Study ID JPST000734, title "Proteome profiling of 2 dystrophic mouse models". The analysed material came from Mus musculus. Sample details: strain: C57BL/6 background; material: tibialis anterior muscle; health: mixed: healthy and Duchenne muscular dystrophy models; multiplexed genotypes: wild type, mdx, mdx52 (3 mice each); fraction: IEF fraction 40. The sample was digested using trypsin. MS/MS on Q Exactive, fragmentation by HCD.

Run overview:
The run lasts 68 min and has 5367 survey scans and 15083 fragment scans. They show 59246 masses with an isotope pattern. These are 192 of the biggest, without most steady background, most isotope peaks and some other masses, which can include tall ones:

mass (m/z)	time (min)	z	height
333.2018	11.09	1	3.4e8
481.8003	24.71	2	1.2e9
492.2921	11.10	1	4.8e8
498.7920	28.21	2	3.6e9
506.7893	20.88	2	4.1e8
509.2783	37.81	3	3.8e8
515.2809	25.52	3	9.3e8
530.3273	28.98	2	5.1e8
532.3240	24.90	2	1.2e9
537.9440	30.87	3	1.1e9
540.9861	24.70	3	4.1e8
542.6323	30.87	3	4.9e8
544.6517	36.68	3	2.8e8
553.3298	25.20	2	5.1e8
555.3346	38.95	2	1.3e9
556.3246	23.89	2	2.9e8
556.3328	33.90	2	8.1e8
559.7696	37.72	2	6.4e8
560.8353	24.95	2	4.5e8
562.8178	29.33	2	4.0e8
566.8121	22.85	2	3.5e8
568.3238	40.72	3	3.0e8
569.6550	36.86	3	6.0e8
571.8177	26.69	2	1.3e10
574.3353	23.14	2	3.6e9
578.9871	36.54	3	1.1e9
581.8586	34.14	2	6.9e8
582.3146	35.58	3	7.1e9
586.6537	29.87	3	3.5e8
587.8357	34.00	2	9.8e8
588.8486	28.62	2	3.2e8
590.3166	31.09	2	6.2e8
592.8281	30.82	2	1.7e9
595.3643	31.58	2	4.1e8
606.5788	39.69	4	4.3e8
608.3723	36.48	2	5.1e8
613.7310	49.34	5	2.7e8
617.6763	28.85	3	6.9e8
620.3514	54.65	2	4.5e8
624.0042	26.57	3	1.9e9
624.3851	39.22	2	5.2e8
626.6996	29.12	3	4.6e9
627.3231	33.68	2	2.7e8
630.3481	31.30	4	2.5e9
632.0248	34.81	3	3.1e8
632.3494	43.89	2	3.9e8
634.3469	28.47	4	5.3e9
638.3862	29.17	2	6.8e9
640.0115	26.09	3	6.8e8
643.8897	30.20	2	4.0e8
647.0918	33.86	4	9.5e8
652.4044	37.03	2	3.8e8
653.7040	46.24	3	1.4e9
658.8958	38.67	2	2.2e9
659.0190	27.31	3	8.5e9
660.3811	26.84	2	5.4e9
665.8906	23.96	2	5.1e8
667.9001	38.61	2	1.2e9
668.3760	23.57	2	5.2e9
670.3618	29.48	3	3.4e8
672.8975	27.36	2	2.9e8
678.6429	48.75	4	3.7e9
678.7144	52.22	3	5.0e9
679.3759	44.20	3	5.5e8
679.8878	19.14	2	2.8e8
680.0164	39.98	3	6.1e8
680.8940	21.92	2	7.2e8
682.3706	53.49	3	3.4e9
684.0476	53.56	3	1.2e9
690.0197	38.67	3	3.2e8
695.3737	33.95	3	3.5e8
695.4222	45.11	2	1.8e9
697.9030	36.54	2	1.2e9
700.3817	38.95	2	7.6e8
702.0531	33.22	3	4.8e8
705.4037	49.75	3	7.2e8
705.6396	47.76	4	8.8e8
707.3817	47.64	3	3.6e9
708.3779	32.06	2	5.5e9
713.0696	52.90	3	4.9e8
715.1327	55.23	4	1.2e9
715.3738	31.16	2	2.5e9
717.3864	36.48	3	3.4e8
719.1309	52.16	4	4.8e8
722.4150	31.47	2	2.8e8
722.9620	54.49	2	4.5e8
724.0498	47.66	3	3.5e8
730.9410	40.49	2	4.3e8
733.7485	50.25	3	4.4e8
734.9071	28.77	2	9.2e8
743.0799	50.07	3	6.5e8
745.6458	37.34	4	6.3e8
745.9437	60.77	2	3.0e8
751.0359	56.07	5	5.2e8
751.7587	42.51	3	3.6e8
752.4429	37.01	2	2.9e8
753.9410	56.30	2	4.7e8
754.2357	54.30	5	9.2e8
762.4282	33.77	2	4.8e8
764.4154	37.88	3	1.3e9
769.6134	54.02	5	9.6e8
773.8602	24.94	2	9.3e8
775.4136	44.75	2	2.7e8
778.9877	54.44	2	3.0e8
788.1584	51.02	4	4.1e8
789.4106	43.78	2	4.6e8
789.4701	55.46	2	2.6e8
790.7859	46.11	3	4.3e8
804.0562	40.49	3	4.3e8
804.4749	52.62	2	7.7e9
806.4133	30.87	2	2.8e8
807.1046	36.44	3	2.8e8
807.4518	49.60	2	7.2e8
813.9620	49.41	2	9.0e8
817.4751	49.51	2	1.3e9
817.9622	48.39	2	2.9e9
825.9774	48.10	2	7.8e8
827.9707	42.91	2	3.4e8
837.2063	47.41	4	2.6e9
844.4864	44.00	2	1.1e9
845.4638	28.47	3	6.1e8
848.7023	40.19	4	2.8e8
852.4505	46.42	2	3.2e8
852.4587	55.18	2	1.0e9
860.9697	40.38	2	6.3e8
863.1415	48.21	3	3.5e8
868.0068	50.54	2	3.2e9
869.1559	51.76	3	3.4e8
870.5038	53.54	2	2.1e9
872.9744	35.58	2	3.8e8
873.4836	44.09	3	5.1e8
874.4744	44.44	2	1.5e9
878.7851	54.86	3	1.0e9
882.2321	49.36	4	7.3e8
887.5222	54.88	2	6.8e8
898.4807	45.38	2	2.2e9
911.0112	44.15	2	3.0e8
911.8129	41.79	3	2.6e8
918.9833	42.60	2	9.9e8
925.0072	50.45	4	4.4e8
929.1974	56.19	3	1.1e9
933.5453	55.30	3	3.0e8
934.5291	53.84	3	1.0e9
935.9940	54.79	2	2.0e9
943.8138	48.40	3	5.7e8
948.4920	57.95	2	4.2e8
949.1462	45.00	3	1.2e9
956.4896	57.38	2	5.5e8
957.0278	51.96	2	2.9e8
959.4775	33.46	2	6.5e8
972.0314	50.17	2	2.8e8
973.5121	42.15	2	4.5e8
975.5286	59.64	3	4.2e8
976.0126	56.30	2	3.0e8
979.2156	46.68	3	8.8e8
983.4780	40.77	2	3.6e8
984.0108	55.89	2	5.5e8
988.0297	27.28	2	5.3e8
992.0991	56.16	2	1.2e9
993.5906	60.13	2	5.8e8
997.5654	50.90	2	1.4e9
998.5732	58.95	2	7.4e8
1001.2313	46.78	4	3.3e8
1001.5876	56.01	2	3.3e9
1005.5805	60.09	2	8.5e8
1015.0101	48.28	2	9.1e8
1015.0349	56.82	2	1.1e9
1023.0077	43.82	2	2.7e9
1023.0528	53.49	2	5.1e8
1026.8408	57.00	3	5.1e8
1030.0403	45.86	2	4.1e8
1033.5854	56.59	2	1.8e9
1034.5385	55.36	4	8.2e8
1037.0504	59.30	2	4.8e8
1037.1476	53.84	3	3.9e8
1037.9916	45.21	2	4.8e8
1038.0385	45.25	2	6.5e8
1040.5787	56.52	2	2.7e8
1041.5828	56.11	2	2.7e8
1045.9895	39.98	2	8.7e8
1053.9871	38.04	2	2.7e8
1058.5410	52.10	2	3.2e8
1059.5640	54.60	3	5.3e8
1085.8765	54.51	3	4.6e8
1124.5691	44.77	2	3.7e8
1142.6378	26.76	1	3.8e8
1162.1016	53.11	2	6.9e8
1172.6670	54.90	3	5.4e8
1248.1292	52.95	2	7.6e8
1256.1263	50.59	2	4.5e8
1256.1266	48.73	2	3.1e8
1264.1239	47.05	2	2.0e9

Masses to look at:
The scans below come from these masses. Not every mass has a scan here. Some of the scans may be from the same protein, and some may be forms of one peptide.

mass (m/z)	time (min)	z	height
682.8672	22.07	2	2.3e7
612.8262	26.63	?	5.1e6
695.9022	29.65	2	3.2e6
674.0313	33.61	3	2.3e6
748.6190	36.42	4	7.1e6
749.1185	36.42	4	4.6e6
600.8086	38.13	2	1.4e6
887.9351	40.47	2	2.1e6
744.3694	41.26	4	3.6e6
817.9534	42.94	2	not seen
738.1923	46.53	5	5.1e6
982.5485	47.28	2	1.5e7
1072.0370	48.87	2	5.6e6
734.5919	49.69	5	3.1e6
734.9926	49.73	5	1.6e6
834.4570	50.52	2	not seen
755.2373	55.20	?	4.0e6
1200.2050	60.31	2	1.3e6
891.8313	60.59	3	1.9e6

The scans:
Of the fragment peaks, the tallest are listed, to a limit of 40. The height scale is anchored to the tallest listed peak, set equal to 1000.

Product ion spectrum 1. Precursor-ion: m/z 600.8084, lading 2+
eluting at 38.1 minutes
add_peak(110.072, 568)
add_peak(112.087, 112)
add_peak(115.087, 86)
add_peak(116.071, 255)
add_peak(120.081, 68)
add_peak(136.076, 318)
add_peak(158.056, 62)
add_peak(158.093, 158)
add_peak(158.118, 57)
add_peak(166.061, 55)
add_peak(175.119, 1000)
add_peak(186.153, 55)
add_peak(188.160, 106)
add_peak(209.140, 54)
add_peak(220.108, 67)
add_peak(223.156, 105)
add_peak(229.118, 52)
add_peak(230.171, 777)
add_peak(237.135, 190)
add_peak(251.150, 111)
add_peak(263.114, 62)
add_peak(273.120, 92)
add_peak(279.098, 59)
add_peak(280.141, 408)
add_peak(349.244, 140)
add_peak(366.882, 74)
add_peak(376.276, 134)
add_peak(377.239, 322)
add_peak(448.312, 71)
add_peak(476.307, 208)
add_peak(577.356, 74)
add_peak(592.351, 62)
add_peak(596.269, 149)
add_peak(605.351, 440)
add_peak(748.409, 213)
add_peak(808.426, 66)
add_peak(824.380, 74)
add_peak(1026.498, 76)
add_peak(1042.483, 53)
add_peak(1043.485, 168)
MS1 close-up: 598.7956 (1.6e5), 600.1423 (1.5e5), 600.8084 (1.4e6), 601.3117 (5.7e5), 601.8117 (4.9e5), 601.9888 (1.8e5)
Annotation: {"y1 +R": 175.119, "y4 +E(me)YD": 596.269, "y6 +VE": 824.380, "b1 +(tmt)-F": 377.239, "b2 +V": 476.307, "b3 +E": 605.351, "b4 +E(me)": 748.409, "b6 +YD": 1026.498, "y1-NH3": 158.093, "y2-NH3": 273.120, "a1": 349.244, "a2": 448.312, "a3": 577.356, "int VE": 229.118, "int YD": 279.098, "immonium R-NH3": 112.087, "immonium F": 120.081, "immonium Y": 136.076, "tag ion": 230.171}
Proposed peptides:
  (tmt)-FVEE(me)YDR, very likely, 90%
Source protein: Angiotensin-converting enzyme (Ace, P09470)

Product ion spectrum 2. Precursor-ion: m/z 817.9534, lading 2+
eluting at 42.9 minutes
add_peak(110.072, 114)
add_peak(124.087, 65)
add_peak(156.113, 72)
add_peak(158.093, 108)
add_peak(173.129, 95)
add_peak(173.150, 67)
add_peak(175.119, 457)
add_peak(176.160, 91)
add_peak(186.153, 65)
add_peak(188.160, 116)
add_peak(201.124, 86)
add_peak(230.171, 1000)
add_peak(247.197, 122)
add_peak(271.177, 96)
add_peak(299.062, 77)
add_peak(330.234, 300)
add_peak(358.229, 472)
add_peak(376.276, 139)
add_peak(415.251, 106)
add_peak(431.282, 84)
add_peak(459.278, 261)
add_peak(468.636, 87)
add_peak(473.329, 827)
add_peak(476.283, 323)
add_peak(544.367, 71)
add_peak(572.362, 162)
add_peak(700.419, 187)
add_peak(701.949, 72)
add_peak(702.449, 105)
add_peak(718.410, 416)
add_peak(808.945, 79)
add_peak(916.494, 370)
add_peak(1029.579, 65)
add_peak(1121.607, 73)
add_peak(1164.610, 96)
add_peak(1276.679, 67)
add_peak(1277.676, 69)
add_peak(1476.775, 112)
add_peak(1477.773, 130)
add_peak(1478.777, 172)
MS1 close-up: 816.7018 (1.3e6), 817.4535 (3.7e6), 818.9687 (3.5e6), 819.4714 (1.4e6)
Annotation: {"y1 +R": 175.119, "y4 +TSI": 476.283, "y6 +LE": 718.410, "y11": 1276.679, "b1 +(tmt)-Q": 358.229, "b2 +T": 459.278, "b3 +L": 572.362, "b4 +Q": 700.419, "b6 +TD": 916.494, "b7 +L": 1029.579, "y1-NH3": 158.093, "y2-NH3": 271.177, "a1": 330.234, "a2": 431.282, "a3": 544.367, "precursor-NH3++": 808.945, "int SI-CO": 173.129, "int SI": 201.124, "tag ion": 230.171, "y11 iso1": 1277.676}
Proposed peptides:
  (tmt)-QTLQTDLETSIR isolated at M+1, near certain, 99%
Source protein: Myosin XVIIIb (Myo18b, E9PV66)

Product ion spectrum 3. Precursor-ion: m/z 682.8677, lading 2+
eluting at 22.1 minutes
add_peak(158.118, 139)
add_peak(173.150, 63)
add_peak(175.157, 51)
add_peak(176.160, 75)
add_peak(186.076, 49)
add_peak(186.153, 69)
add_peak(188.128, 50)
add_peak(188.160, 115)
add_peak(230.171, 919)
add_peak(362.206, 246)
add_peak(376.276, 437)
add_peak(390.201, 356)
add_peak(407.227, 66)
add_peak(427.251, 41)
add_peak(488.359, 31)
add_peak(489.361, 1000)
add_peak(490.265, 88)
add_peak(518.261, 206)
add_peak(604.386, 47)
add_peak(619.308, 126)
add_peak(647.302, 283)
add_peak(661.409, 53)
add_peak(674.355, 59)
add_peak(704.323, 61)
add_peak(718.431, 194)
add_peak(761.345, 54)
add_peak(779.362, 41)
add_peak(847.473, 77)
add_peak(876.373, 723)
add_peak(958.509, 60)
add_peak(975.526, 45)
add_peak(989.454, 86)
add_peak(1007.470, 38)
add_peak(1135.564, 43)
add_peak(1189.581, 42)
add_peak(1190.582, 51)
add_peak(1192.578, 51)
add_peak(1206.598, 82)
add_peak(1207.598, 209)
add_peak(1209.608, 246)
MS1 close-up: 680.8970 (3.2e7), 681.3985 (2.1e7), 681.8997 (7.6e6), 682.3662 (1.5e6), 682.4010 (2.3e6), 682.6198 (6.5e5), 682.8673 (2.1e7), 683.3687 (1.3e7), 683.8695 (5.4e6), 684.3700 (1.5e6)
Annotation: {"y1 +K(tmt)": 376.276, "y2 +I": 489.361, "y3 +D": 604.386, "y4 +G": 661.409, "y5 +G": 718.431, "y6 +E": 847.473, "y7 +Q": 975.526, "b1 +(tmt)-C(cam)": 390.201, "b2 +Q": 518.261, "b3 +E": 647.302, "b4 +G": 704.323, "b5 +G": 761.345, "b6 +D": 876.373, "b7 +I": 989.454, "y7-NH3": 958.509, "a1": 362.206, "a2": 490.265, "a3": 619.308, "precursor-NH3++": 674.355, "tag ion": 230.171}
Proposed peptides:
  (tmt)-C(cam)QEGGDIK(tmt), near certain, 99%
Source protein: Junctophilin-1 (Jph1, Q9ET80)

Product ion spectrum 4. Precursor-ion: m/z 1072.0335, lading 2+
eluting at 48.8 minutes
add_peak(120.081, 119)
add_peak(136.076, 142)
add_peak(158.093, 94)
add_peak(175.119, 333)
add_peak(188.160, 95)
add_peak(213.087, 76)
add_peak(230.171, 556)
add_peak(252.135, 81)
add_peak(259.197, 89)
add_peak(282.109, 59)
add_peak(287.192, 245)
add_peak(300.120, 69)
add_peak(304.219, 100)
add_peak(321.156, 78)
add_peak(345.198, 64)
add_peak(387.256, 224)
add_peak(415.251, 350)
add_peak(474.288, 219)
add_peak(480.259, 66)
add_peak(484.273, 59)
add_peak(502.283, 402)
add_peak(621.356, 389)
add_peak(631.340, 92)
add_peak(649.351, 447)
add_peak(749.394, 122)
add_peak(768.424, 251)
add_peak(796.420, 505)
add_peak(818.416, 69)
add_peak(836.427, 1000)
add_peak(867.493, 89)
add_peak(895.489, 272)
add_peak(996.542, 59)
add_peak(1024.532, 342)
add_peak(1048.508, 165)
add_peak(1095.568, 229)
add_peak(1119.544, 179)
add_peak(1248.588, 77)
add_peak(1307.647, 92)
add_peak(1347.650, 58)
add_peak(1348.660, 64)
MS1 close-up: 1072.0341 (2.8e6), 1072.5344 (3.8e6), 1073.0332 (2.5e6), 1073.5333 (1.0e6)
Annotation: {"y1 +R": 175.119, "y4 +AAY": 480.259, "y7 +PAT": 749.394, "y8 +S": 836.427, "y10 +PD": 1048.508, "y11 +A": 1119.544, "y12 +E": 1248.588, "y13 +V": 1347.650, "b1 +(tmt)-G": 287.192, "b2 +Q": 415.251, "b3 +S": 502.283, "b4 +F": 649.351, "b5 +F": 796.420, "b6 +V": 895.489, "b7 +E": 1024.532, "b8 +A": 1095.568, "b10 +PD": 1307.647, "y1-NH3": 158.093, "y2-NH3": 321.156, "y8-H2O": 818.416, "b3-H2O": 484.273, "b4-H2O": 631.340, "a1": 259.197, "a2": 387.256, "a3": 474.288, "a4": 621.356, "a5": 768.424, "a6": 867.493, "a7": 996.542, "int PD": 213.087, "int PDS-H2O": 282.109, "int PDS": 300.120, "immonium F": 120.081, "immonium Y": 136.076, "tag ion": 230.171, "y13 iso1": 1348.660}
Proposed peptides:
  (tmt)-GQSFFVEAPDSPATAAYR, near certain, 99%
Source protein: Cytosolic Fe-S cluster assembly factor NUBP1 (Nubp1, Q9R060)

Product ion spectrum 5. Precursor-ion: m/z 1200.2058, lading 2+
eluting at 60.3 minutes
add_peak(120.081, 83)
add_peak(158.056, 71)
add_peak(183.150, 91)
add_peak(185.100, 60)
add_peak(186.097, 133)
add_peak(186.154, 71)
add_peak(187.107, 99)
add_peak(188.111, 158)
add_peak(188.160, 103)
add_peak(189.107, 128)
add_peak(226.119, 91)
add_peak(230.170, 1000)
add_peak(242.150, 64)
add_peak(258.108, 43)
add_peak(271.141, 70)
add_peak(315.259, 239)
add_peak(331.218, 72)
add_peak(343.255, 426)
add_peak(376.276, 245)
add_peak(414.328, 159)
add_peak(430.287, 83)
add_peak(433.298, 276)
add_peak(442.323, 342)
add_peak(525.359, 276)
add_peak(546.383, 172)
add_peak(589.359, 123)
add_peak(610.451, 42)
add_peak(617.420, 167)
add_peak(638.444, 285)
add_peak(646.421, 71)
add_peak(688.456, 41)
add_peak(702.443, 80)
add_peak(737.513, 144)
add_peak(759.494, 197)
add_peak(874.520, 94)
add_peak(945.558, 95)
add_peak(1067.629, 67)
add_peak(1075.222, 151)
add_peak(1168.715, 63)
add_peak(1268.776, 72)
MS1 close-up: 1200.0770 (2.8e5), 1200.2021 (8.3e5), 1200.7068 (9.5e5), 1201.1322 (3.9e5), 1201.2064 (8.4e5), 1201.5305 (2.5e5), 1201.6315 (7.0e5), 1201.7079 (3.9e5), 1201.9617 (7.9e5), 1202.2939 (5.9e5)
Annotation: {"y1 +K(tmt)": 376.276, "y2 +G": 433.298, "y3 +L": 546.383, "y4 +A": 617.420, "y5 +A": 688.456, "y6 +A": 759.494, "y7 +D": 874.520, "y8 +A": 945.558, "y11 +PLL": 1268.776, "b1 +(tmt)-I": 343.255, "b2 +V": 442.323, "b3 +M(ox)": 589.359, "b4 +L": 702.443, "b3-CH4SO": 525.359, "b4-CH4SO": 638.444, "b5-CH4SO": 737.513, "b8-CH4SO": 1067.629, "a1": 315.259, "a2": 414.328, "int VS": 187.107, "int ALG": 242.150, "int ADA": 258.108, "tag ion": 230.170}
Proposed peptides:
  (tmt)-IVM(ox)LVSENPLLADAAALGK(tmt), near certain, 99%
Source protein: Ankyrin repeat and MYND domain-containing protein 2 (Ankmy2, Q3TPE9)

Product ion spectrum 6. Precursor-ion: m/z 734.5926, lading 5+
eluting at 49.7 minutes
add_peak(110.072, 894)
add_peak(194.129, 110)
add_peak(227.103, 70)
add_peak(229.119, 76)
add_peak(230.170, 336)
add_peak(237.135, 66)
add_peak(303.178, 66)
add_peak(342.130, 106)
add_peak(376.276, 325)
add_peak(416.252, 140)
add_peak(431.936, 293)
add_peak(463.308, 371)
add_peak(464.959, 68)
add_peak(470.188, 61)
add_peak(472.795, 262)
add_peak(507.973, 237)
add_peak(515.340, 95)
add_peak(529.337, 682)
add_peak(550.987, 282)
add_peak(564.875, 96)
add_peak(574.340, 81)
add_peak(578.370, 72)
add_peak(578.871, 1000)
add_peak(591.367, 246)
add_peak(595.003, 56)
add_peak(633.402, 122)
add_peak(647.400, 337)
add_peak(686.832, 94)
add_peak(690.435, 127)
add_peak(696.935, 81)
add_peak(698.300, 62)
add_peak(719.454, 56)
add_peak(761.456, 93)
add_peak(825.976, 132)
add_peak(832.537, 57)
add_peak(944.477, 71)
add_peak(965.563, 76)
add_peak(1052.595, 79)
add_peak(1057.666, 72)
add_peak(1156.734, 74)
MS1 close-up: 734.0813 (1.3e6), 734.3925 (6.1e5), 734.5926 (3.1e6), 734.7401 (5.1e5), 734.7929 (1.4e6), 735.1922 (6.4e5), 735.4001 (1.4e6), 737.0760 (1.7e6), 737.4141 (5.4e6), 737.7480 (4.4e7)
Annotation: {"y1 +K(tmt)": 376.276, "y2 +S": 463.308, "y3 +Q": 591.367, "y4 +V": 690.435, "y6 +FQ": 965.563, "y7 +S": 1052.595, "b3++ +(tmt)-DK(tmt)E": 416.252, "b4++ +L": 472.795, "b5 +L": 1057.666, "b5++": 529.337, "b6 +V": 1156.734, "b6++": 578.871, "b7++ +H": 647.400, "b7+++": 431.936, "b8++ +V": 696.935, "b8+++": 464.959, "b9++ +E": 761.456, "b9+++": 507.973, "b10++ +E": 825.976, "b10+++": 550.987, "y3-NH3": 574.340, "int PE": 227.103, "int VE": 229.119, "int VH": 237.135, "int PED": 342.130, "int PEDQ": 470.188, "int PEDQLD": 698.300, "immonium H": 110.072, "tag ion": 230.170}
Proposed peptides:
  (tmt)-DK(tmt)ELLVHVEEMPEDQLDHSFQVQSK(tmt) isolated at M+1, near certain, 98%
Source protein: Guanylate-binding protein 7 (Gbp7, Q91Z40)

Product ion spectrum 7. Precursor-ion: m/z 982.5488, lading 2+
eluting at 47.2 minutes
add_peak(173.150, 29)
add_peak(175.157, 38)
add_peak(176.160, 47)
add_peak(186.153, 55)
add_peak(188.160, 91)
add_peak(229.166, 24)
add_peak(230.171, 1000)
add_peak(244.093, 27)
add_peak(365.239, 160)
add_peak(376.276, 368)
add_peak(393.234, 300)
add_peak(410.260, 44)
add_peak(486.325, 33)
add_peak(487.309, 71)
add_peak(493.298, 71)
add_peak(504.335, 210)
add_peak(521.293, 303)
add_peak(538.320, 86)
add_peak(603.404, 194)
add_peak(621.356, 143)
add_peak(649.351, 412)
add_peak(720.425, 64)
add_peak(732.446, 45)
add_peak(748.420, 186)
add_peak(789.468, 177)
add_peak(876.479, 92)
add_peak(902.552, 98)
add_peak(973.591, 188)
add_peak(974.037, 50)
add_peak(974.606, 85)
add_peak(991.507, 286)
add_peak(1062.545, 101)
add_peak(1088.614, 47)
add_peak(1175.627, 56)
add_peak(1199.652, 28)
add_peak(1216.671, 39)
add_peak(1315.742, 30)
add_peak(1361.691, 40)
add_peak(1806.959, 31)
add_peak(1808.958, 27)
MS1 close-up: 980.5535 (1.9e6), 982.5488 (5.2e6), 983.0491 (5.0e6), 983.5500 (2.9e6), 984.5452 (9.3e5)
Annotation: {"y1 +K(tmt)": 376.276, "y2 +Q": 504.335, "y3 +V": 603.404, "y4 +E": 732.446, "y5 +G": 789.468, "y6 +L": 902.552, "y7 +A": 973.591, "y8 +D": 1088.614, "y9 +Q": 1216.671, "y10 +V": 1315.742, "b1 +(tmt)-Y": 393.234, "b2 +Q": 521.293, "b3 +Q": 649.351, "b4 +V": 748.420, "b5 +Q": 876.479, "b6 +D": 991.507, "b7 +A": 1062.545, "b8 +L": 1175.627, "b10 +GE": 1361.691, "y2-H2O": 486.325, "y2-NH3": 487.309, "y9-NH3": 1199.652, "a1": 365.239, "a2": 493.298, "a3": 621.356, "a4": 720.425, "precursor-NH3++": 974.037, "int QD": 244.093, "tag ion": 230.171}
Proposed peptides:
  (tmt)-YQQVQDALGEVQK(tmt), near certain, 99%
Source protein: Myosin XVIIIb (Myo18b, E9PV66)

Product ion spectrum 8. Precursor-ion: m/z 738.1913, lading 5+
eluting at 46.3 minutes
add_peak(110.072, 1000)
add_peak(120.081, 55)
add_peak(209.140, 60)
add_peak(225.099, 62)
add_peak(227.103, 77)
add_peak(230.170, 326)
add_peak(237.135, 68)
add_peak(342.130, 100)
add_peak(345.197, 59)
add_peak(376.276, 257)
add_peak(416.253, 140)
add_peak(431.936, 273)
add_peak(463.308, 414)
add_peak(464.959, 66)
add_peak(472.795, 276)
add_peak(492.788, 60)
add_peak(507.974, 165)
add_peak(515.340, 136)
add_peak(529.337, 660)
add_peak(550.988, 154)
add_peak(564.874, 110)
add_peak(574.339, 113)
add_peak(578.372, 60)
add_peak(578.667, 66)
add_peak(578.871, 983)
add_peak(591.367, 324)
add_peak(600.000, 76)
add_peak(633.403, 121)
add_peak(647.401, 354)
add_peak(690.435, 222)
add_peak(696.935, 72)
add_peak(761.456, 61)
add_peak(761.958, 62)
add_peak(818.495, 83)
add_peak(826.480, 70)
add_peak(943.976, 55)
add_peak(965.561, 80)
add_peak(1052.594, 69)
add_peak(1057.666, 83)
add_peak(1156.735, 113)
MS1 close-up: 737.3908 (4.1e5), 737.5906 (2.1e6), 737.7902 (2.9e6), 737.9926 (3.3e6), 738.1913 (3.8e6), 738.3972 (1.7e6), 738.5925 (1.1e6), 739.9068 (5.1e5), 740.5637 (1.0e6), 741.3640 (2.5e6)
Annotation: {"y1 +K(tmt)": 376.276, "y2 +S": 463.308, "y3 +Q": 591.367, "y4 +V": 690.435, "y5 +Q": 818.495, "y6 +F": 965.561, "y7 +S": 1052.594, "y14++": 943.976, "b1 +(tmt)-D": 345.197, "b3++ +K(tmt)E": 416.253, "b4++ +L": 472.795, "b5 +L": 1057.666, "b5++": 529.337, "b6 +V": 1156.735, "b6++": 578.871, "b7++ +H": 647.401, "b7+++": 431.936, "b8++ +V": 696.935, "b8+++": 464.959, "b9++ +E": 761.456, "b9+++": 507.974, "b10+++ +E": 550.988, "b11+++ +M(ox)": 600.000, "y3-NH3": 574.339, "int VH-CO": 209.140, "int HS": 225.099, "int PE": 227.103, "int VH": 237.135, "int PED": 342.130, "immonium H": 110.072, "immonium F": 120.081, "tag ion": 230.170, "b9++ iso1": 761.958}
Proposed peptides:
  (tmt)-DK(tmt)ELLVHVEEM(ox)PEDQLDHSFQVQSK(tmt) isolated at M+3, very likely, 95%
Source protein: Guanylate-binding protein 7 (Gbp7, Q91Z40)

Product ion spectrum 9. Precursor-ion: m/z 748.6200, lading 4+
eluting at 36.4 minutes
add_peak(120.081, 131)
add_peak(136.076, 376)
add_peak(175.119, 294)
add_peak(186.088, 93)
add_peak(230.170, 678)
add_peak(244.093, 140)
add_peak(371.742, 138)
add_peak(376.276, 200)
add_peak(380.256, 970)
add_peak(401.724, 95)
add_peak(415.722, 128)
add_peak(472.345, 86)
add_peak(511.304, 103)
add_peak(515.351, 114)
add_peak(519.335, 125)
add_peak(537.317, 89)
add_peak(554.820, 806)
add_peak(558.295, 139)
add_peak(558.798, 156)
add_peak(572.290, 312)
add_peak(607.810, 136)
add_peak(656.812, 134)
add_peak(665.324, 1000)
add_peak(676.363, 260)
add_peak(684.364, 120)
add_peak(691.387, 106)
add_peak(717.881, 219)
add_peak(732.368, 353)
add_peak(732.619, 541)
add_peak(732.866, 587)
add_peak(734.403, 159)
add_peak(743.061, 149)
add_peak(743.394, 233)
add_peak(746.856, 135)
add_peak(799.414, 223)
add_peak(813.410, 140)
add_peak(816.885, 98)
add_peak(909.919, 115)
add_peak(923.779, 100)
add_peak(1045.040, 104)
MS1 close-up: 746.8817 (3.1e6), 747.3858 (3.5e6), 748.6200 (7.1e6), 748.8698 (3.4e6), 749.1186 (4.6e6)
Annotation: {"y1 +R": 175.119, "y4++ +NIK(tmt)": 380.256, "y6++ +FD": 511.304, "y7++ +S": 554.820, "y10++ +GAD": 676.363, "b4++": 415.722, "b7++ +QGQ": 572.290, "b8++ +A": 607.810, "b9++ +D": 665.324, "b10++ +Y": 746.856, "y2-NH3": 515.351, "y4-NH3++": 371.742, "b3-NH3": 684.364, "b4-NH3": 813.410, "b9-NH3++": 656.812, "precursor-CH4SO++++": 732.368, "int QG": 186.088, "int GAD": 244.093, "immonium F": 120.081, "immonium Y": 136.076, "tag ion": 230.170, "precursor-CH4SO++++ iso1": 732.619, "precursor-CH4SO++++ iso2": 732.866}
Proposed peptides:
  (tmt)-ERWEQGQADYM(ox)GADSFDNIK(tmt)R isolated at M+1, near certain, 99%
Source protein: Glycogenin-1 (Gyg1, Q9R062)

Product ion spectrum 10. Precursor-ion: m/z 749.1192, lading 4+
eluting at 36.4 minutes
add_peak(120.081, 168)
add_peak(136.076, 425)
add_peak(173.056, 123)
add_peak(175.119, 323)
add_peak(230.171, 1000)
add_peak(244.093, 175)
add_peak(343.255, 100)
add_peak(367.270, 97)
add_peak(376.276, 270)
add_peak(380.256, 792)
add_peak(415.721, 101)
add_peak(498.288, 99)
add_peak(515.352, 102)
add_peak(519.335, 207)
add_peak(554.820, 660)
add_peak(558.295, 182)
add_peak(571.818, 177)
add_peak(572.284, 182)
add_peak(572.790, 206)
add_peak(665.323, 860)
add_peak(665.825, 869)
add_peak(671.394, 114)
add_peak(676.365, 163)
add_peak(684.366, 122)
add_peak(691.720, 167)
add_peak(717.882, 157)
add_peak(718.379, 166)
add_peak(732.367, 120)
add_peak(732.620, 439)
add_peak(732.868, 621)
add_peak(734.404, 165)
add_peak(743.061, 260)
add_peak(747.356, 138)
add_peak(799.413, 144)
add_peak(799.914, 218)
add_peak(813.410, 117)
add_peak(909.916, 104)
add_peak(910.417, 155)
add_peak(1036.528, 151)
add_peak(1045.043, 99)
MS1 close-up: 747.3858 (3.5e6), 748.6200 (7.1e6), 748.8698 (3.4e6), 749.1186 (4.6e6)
Annotation: {"y1 +R": 175.119, "y4++ +NIK(tmt)": 380.256, "y7++ +SFD": 554.820, "y10++ +GAD": 676.365, "b4++": 415.721, "b9++": 665.323, "y2-NH3": 515.352, "b2-NH3": 498.288, "b3-NH3": 684.366, "b4-NH3": 813.410, "precursor-CH4SO++++": 732.367, "int GAD": 244.093, "immonium F": 120.081, "immonium Y": 136.076, "tag ion": 230.171, "b9++ iso1": 665.825, "precursor-CH4SO++++ iso1": 732.620, "precursor-CH4SO++++ iso2": 732.868}
Proposed peptides:
  (tmt)-ERWEQGQADYM(ox)GADSFDNIK(tmt)R isolated at M+3, very likely, 85%
Source protein: Glycogenin-1 (Gyg1, Q9R062)

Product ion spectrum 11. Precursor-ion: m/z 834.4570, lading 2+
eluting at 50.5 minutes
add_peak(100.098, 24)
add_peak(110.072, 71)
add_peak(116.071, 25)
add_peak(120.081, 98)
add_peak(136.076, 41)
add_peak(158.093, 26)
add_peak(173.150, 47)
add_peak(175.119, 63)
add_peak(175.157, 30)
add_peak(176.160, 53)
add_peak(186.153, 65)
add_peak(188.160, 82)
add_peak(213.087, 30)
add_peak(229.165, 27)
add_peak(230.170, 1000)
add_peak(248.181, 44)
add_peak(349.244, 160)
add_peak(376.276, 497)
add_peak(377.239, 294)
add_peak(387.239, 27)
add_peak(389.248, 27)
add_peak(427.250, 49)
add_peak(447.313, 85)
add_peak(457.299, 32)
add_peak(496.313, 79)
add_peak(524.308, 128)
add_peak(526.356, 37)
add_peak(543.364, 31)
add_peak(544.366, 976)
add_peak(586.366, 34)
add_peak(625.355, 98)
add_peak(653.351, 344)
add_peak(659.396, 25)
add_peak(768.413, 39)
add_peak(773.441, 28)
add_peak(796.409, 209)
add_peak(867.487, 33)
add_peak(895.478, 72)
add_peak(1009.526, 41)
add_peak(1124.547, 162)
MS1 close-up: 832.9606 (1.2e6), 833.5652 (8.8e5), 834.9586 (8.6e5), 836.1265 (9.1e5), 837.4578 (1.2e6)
Annotation: {"y1 +K(tmt)": 376.276, "y2 +A": 447.313, "y3 +P": 544.366, "y4 +D": 659.396, "y5 +N": 773.441, "b1 +(tmt)-F": 377.239, "b2 +F": 524.308, "b3 +E": 653.351, "b4 +E(me)": 796.409, "b5 +V": 895.478, "b6 +N": 1009.526, "b7 +D": 1124.547, "y3-H2O": 526.356, "a1": 349.244, "a2": 496.313, "a3": 625.355, "a4": 768.413, "a5": 867.487, "int DP": 213.087, "immonium F": 120.081, "tag ion": 230.170}
Proposed peptides:
  (tmt)-FFEE(me)VNDPAK(tmt), very likely, 90%
Source protein: Very long-chain specific acyl-CoA dehydrogenase, mitochondrial (Acadvl, P50544)

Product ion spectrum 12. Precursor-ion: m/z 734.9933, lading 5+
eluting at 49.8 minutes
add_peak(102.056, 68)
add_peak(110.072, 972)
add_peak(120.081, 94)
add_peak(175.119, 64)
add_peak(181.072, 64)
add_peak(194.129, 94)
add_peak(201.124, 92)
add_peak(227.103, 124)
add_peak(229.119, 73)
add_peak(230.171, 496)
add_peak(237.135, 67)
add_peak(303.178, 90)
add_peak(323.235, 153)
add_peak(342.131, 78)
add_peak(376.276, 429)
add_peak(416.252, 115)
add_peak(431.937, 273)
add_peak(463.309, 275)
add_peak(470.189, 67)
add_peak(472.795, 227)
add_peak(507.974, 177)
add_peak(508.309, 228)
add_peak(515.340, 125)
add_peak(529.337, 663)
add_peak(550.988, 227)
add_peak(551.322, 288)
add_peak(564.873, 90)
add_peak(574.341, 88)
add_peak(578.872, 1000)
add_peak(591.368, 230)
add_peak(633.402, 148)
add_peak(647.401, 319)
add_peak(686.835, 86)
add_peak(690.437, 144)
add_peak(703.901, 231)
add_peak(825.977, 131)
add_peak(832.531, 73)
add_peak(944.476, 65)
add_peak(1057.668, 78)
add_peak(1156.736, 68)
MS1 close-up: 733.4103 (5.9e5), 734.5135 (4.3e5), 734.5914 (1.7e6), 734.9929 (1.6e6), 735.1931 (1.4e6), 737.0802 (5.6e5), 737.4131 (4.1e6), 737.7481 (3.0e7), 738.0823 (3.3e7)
Annotation: {"y1 +K(tmt)": 376.276, "y2 +S": 463.309, "y3 +Q": 591.368, "y4 +V": 690.437, "b3++ +(tmt)-DK(tmt)E": 416.252, "b4++ +L": 472.795, "b5 +L": 1057.668, "b5++": 529.337, "b6 +V": 1156.736, "b6++": 578.872, "b7++ +H": 647.401, "b7+++": 431.937, "b9+++ +VE": 507.974, "b10++ +E": 825.977, "b10+++": 550.988, "y3-NH3": 574.341, "int VE-CO": 201.124, "int PE": 227.103, "int VE": 229.119, "int VH": 237.135, "int PED": 342.131, "int PEDQ": 470.189, "immonium E": 102.056, "immonium H": 110.072, "immonium F": 120.081, "tag ion": 230.171, "b9+++ iso1": 508.309, "b10+++ iso1": 551.322}
Proposed peptides:
  (tmt)-DK(tmt)ELLVHVEEMPEDQLDHSFQVQSK(tmt) isolated at M+3, very likely, 85%
Source protein: Guanylate-binding protein 7 (Gbp7, Q91Z40)

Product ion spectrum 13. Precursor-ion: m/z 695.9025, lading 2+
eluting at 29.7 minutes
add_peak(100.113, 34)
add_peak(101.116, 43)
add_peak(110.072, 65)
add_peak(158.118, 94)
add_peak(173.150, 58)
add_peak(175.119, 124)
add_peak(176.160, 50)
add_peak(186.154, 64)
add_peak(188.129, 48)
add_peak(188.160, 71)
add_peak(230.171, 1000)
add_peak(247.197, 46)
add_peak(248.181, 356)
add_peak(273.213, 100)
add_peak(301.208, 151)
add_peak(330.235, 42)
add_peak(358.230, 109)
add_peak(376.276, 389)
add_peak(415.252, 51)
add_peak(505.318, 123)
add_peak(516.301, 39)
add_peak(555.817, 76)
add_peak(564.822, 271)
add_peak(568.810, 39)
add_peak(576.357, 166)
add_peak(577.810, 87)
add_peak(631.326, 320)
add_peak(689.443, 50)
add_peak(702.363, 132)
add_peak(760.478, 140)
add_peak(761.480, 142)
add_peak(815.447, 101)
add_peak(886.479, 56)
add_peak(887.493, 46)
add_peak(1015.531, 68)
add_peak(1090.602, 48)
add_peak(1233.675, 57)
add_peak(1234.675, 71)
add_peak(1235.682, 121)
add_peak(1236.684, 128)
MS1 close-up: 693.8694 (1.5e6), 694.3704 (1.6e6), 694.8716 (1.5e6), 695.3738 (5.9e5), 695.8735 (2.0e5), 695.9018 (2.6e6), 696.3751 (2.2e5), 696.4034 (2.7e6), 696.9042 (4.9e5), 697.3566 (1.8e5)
Annotation: {"y1 +K(tmt)": 376.276, "y2 +E": 505.318, "y3 +A": 576.357, "y4 +L": 689.443, "y5 +A": 760.478, "y9": 1090.602, "b1 +(tmt)-A": 301.208, "b2 +G": 358.230, "b3 +G": 415.252, "b4 +T": 516.301, "b5 +N(deam)": 631.326, "b6 +A": 702.363, "b7 +L": 815.447, "b8 +A": 886.479, "b9 +E": 1015.531, "a1": 273.213, "a2": 330.235, "tag ion": 230.171}
Proposed peptides:
  (tmt)-AGGTN(deam)ALAEK(tmt), near certain, 99%
Source protein: Myosin light chain kinase 2, skeletal/cardiac muscle (Mylk2, Q8VCR8)

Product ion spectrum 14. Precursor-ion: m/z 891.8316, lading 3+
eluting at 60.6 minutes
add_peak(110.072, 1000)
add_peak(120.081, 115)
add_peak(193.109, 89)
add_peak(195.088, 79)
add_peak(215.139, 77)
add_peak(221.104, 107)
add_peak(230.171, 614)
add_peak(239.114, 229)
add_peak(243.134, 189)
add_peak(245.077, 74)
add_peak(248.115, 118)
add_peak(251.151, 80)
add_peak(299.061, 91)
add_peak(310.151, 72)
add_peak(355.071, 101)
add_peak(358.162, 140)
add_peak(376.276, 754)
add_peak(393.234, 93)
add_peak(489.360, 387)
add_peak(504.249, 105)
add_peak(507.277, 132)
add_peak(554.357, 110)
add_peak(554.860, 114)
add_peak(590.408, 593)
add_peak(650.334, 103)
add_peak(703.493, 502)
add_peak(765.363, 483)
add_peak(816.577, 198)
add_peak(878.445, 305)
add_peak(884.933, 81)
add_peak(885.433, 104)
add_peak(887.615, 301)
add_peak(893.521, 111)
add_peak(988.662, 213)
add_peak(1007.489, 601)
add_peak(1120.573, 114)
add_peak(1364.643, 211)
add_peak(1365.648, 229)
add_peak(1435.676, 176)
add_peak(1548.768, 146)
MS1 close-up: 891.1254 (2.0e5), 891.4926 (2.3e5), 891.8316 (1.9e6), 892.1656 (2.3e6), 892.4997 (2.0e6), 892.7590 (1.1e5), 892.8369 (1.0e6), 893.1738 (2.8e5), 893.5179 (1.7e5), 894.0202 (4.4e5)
Annotation: {"y1 +K(tmt)": 376.276, "y2 +L": 489.360, "y3 +T": 590.408, "y4 +L": 703.493, "y5 +I": 816.577, "y6 +A": 887.615, "y7 +T": 988.662, "b1 +(tmt)-Y": 393.234, "b2 +N": 507.277, "b3 +E(me)": 650.334, "b4 +D": 765.363, "b5 +L": 878.445, "b6 +E": 1007.489, "b7 +L": 1120.573, "b9 +ED": 1364.643, "b10 +A": 1435.676, "b11 +I": 1548.768, "y8-H2O++": 554.357, "b13-H2O++": 884.933, "b13-NH3++": 885.433, "int LT": 215.139, "int HT-H2O": 221.104, "int HT": 239.114, "int LE": 243.134, "int ED": 245.077, "int IH": 251.151, "int HTA": 310.151, "int DLE": 358.162, "immonium H": 110.072, "tag ion": 230.171, "y8-H2O++ iso1": 554.860, "b9 iso1": 1365.648}
Proposed peptides:
  (tmt)-YNE(me)DLELEDAIHTAILTLK(tmt), very likely, 90%
Source protein: Proteasome subunit alpha type-2 (Psma2, P49722)

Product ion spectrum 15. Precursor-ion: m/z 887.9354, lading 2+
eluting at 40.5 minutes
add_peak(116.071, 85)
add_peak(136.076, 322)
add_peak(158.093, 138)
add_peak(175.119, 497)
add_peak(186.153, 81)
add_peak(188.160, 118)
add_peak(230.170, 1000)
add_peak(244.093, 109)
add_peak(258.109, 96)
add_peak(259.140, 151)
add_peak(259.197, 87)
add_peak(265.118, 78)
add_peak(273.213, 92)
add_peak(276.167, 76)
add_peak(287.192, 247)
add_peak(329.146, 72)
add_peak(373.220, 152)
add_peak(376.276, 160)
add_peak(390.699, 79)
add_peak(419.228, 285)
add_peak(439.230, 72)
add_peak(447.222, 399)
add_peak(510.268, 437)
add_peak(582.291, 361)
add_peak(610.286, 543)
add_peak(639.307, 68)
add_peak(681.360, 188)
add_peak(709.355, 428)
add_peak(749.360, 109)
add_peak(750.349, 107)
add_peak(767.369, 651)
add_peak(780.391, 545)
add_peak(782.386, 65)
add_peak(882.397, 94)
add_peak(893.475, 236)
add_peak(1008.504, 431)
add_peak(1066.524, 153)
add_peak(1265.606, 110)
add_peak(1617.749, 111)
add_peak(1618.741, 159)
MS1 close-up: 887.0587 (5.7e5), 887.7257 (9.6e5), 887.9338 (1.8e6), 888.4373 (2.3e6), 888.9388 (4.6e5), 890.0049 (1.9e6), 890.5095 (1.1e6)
Annotation: {"y1 +R": 175.119, "y2 +T": 276.167, "y3 +Y": 439.230, "y4 +A": 510.268, "y5 +E": 639.307, "y6 +Q": 767.369, "y7 +D": 882.397, "y9 +AL": 1066.524, "b1 +(tmt)-G": 287.192, "b2 +C(cam)": 447.222, "b3 +Y": 610.286, "b4 +V": 709.355, "b5 +A": 780.391, "b6 +L": 893.475, "b7 +D": 1008.504, "b9 +QE": 1265.606, "y1-NH3": 158.093, "y2-NH3": 259.140, "y6-H2O": 749.360, "y6-NH3": 750.349, "a1": 259.197, "a2": 419.228, "a3": 582.291, "a4": 681.360, "int DQ": 244.093, "int QE": 258.109, "int YT": 265.118, "int QEA": 329.146, "immonium Y": 136.076, "tag ion": 230.170}
Proposed peptides:
  (tmt)-GC(cam)YVALDQEAYTR, near certain, 99%
Source protein: Long-chain fatty acid transport protein 4 (Slc27a4, Q91VE0)

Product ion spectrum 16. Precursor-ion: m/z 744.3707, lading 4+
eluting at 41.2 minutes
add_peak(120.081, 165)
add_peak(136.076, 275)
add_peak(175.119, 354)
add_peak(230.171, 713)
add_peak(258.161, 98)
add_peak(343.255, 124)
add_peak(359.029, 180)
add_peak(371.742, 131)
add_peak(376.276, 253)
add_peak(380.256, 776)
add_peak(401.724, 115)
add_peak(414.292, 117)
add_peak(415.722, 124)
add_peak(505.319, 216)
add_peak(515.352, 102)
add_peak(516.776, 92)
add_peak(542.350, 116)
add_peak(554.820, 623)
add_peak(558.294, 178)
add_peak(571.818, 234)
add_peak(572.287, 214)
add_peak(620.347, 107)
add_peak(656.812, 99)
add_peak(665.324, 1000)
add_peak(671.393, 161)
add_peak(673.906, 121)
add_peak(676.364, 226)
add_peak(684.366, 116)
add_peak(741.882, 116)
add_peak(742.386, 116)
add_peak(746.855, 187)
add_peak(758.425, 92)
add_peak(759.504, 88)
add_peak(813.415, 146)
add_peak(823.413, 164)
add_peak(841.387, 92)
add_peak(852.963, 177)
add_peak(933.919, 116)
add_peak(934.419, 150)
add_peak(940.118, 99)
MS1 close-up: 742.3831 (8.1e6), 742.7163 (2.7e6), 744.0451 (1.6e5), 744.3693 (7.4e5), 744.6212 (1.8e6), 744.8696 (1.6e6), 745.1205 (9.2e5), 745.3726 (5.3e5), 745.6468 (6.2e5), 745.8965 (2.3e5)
Annotation: {"y1 +R": 175.119, "y4 +NIK(tmt)": 759.504, "y4++": 380.256, "y7++ +SFD": 554.820, "y10++ +GAD": 676.364, "y11++ +M": 741.882, "y12++ +Y": 823.413, "b2++ +(tmt)-ER": 258.161, "b4++ +WE": 415.722, "b7++ +QGQ": 572.287, "b9++ +AD": 665.324, "b10++ +Y": 746.855, "b14++": 933.919, "y2-NH3": 515.352, "y4-NH3++": 371.742, "b3-NH3": 684.366, "b4-NH3": 813.415, "b9-NH3++": 656.812, "immonium F": 120.081, "immonium Y": 136.076, "tag ion": 230.171, "y11++ iso1": 742.386, "b14++ iso1": 934.419}
Proposed peptides:
  (tmt)-ERWEQGQADYMGADSFDNIK(tmt)R, very likely, 90%
Source protein: Glycogenin-1 (Gyg1, Q9R062)

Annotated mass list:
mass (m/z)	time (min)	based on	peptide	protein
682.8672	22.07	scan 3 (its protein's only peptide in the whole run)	(tmt)-C(cam)QEGGDIK(tmt)	Jph1 (rests on one peptide)
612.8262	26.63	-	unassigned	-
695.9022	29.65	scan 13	(tmt)-AGGTN(deam)ALAEK(tmt)	Mylk2
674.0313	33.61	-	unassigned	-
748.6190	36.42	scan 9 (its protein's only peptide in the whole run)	(tmt)-ERWEQGQADYM(ox)GADSFDNIK(tmt)R isolated at M+1	Gyg1 (rests on one peptide)
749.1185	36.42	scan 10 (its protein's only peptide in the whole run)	(tmt)-ERWEQGQADYM(ox)GADSFDNIK(tmt)R isolated at M+3	Gyg1 (rests on one peptide)
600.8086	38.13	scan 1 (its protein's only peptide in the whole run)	(tmt)-FVEE(me)YDR	Ace (rests on one peptide)
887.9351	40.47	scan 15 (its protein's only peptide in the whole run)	(tmt)-GC(cam)YVALDQEAYTR	Slc27a4 (rests on one peptide)
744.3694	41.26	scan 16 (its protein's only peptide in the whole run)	(tmt)-ERWEQGQADYMGADSFDNIK(tmt)R	Gyg1 (rests on one peptide)
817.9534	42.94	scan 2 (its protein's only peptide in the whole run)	(tmt)-QTLQTDLETSIR isolated at M+1	Myo18b (rests on one peptide)
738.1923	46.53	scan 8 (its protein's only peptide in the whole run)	(tmt)-DK(tmt)ELLVHVEEM(ox)PEDQLDHSFQVQSK(tmt) isolated at M+3	Gbp7 (rests on one peptide)
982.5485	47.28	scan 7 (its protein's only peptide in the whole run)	(tmt)-YQQVQDALGEVQK(tmt)	Myo18b (rests on one peptide)
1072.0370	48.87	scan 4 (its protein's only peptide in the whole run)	(tmt)-GQSFFVEAPDSPATAAYR	Nubp1 (rests on one peptide)
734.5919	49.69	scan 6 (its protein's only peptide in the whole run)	(tmt)-DK(tmt)ELLVHVEEMPEDQLDHSFQVQSK(tmt) isolated at M+1	Gbp7 (rests on one peptide)
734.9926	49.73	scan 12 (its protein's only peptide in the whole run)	(tmt)-DK(tmt)ELLVHVEEMPEDQLDHSFQVQSK(tmt) isolated at M+3	Gbp7 (rests on one peptide)
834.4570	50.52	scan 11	(tmt)-FFEE(me)VNDPAK(tmt)	Acadvl
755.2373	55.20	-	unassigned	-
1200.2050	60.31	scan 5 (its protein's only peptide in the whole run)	(tmt)-IVM(ox)LVSENPLLADAAALGK(tmt)	Ankmy2 (rests on one peptide)
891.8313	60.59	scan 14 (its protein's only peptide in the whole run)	(tmt)-YNE(me)DLELEDAIHTAILTLK(tmt)	Psma2 (rests on one peptide)

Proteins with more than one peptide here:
- Scans 2 and 7: 2 peptides of Myosin XVIIIb (Myo18b, E9PV66). These scans cover residues 1521-1533 and 2104-2115 of its 2605 residues.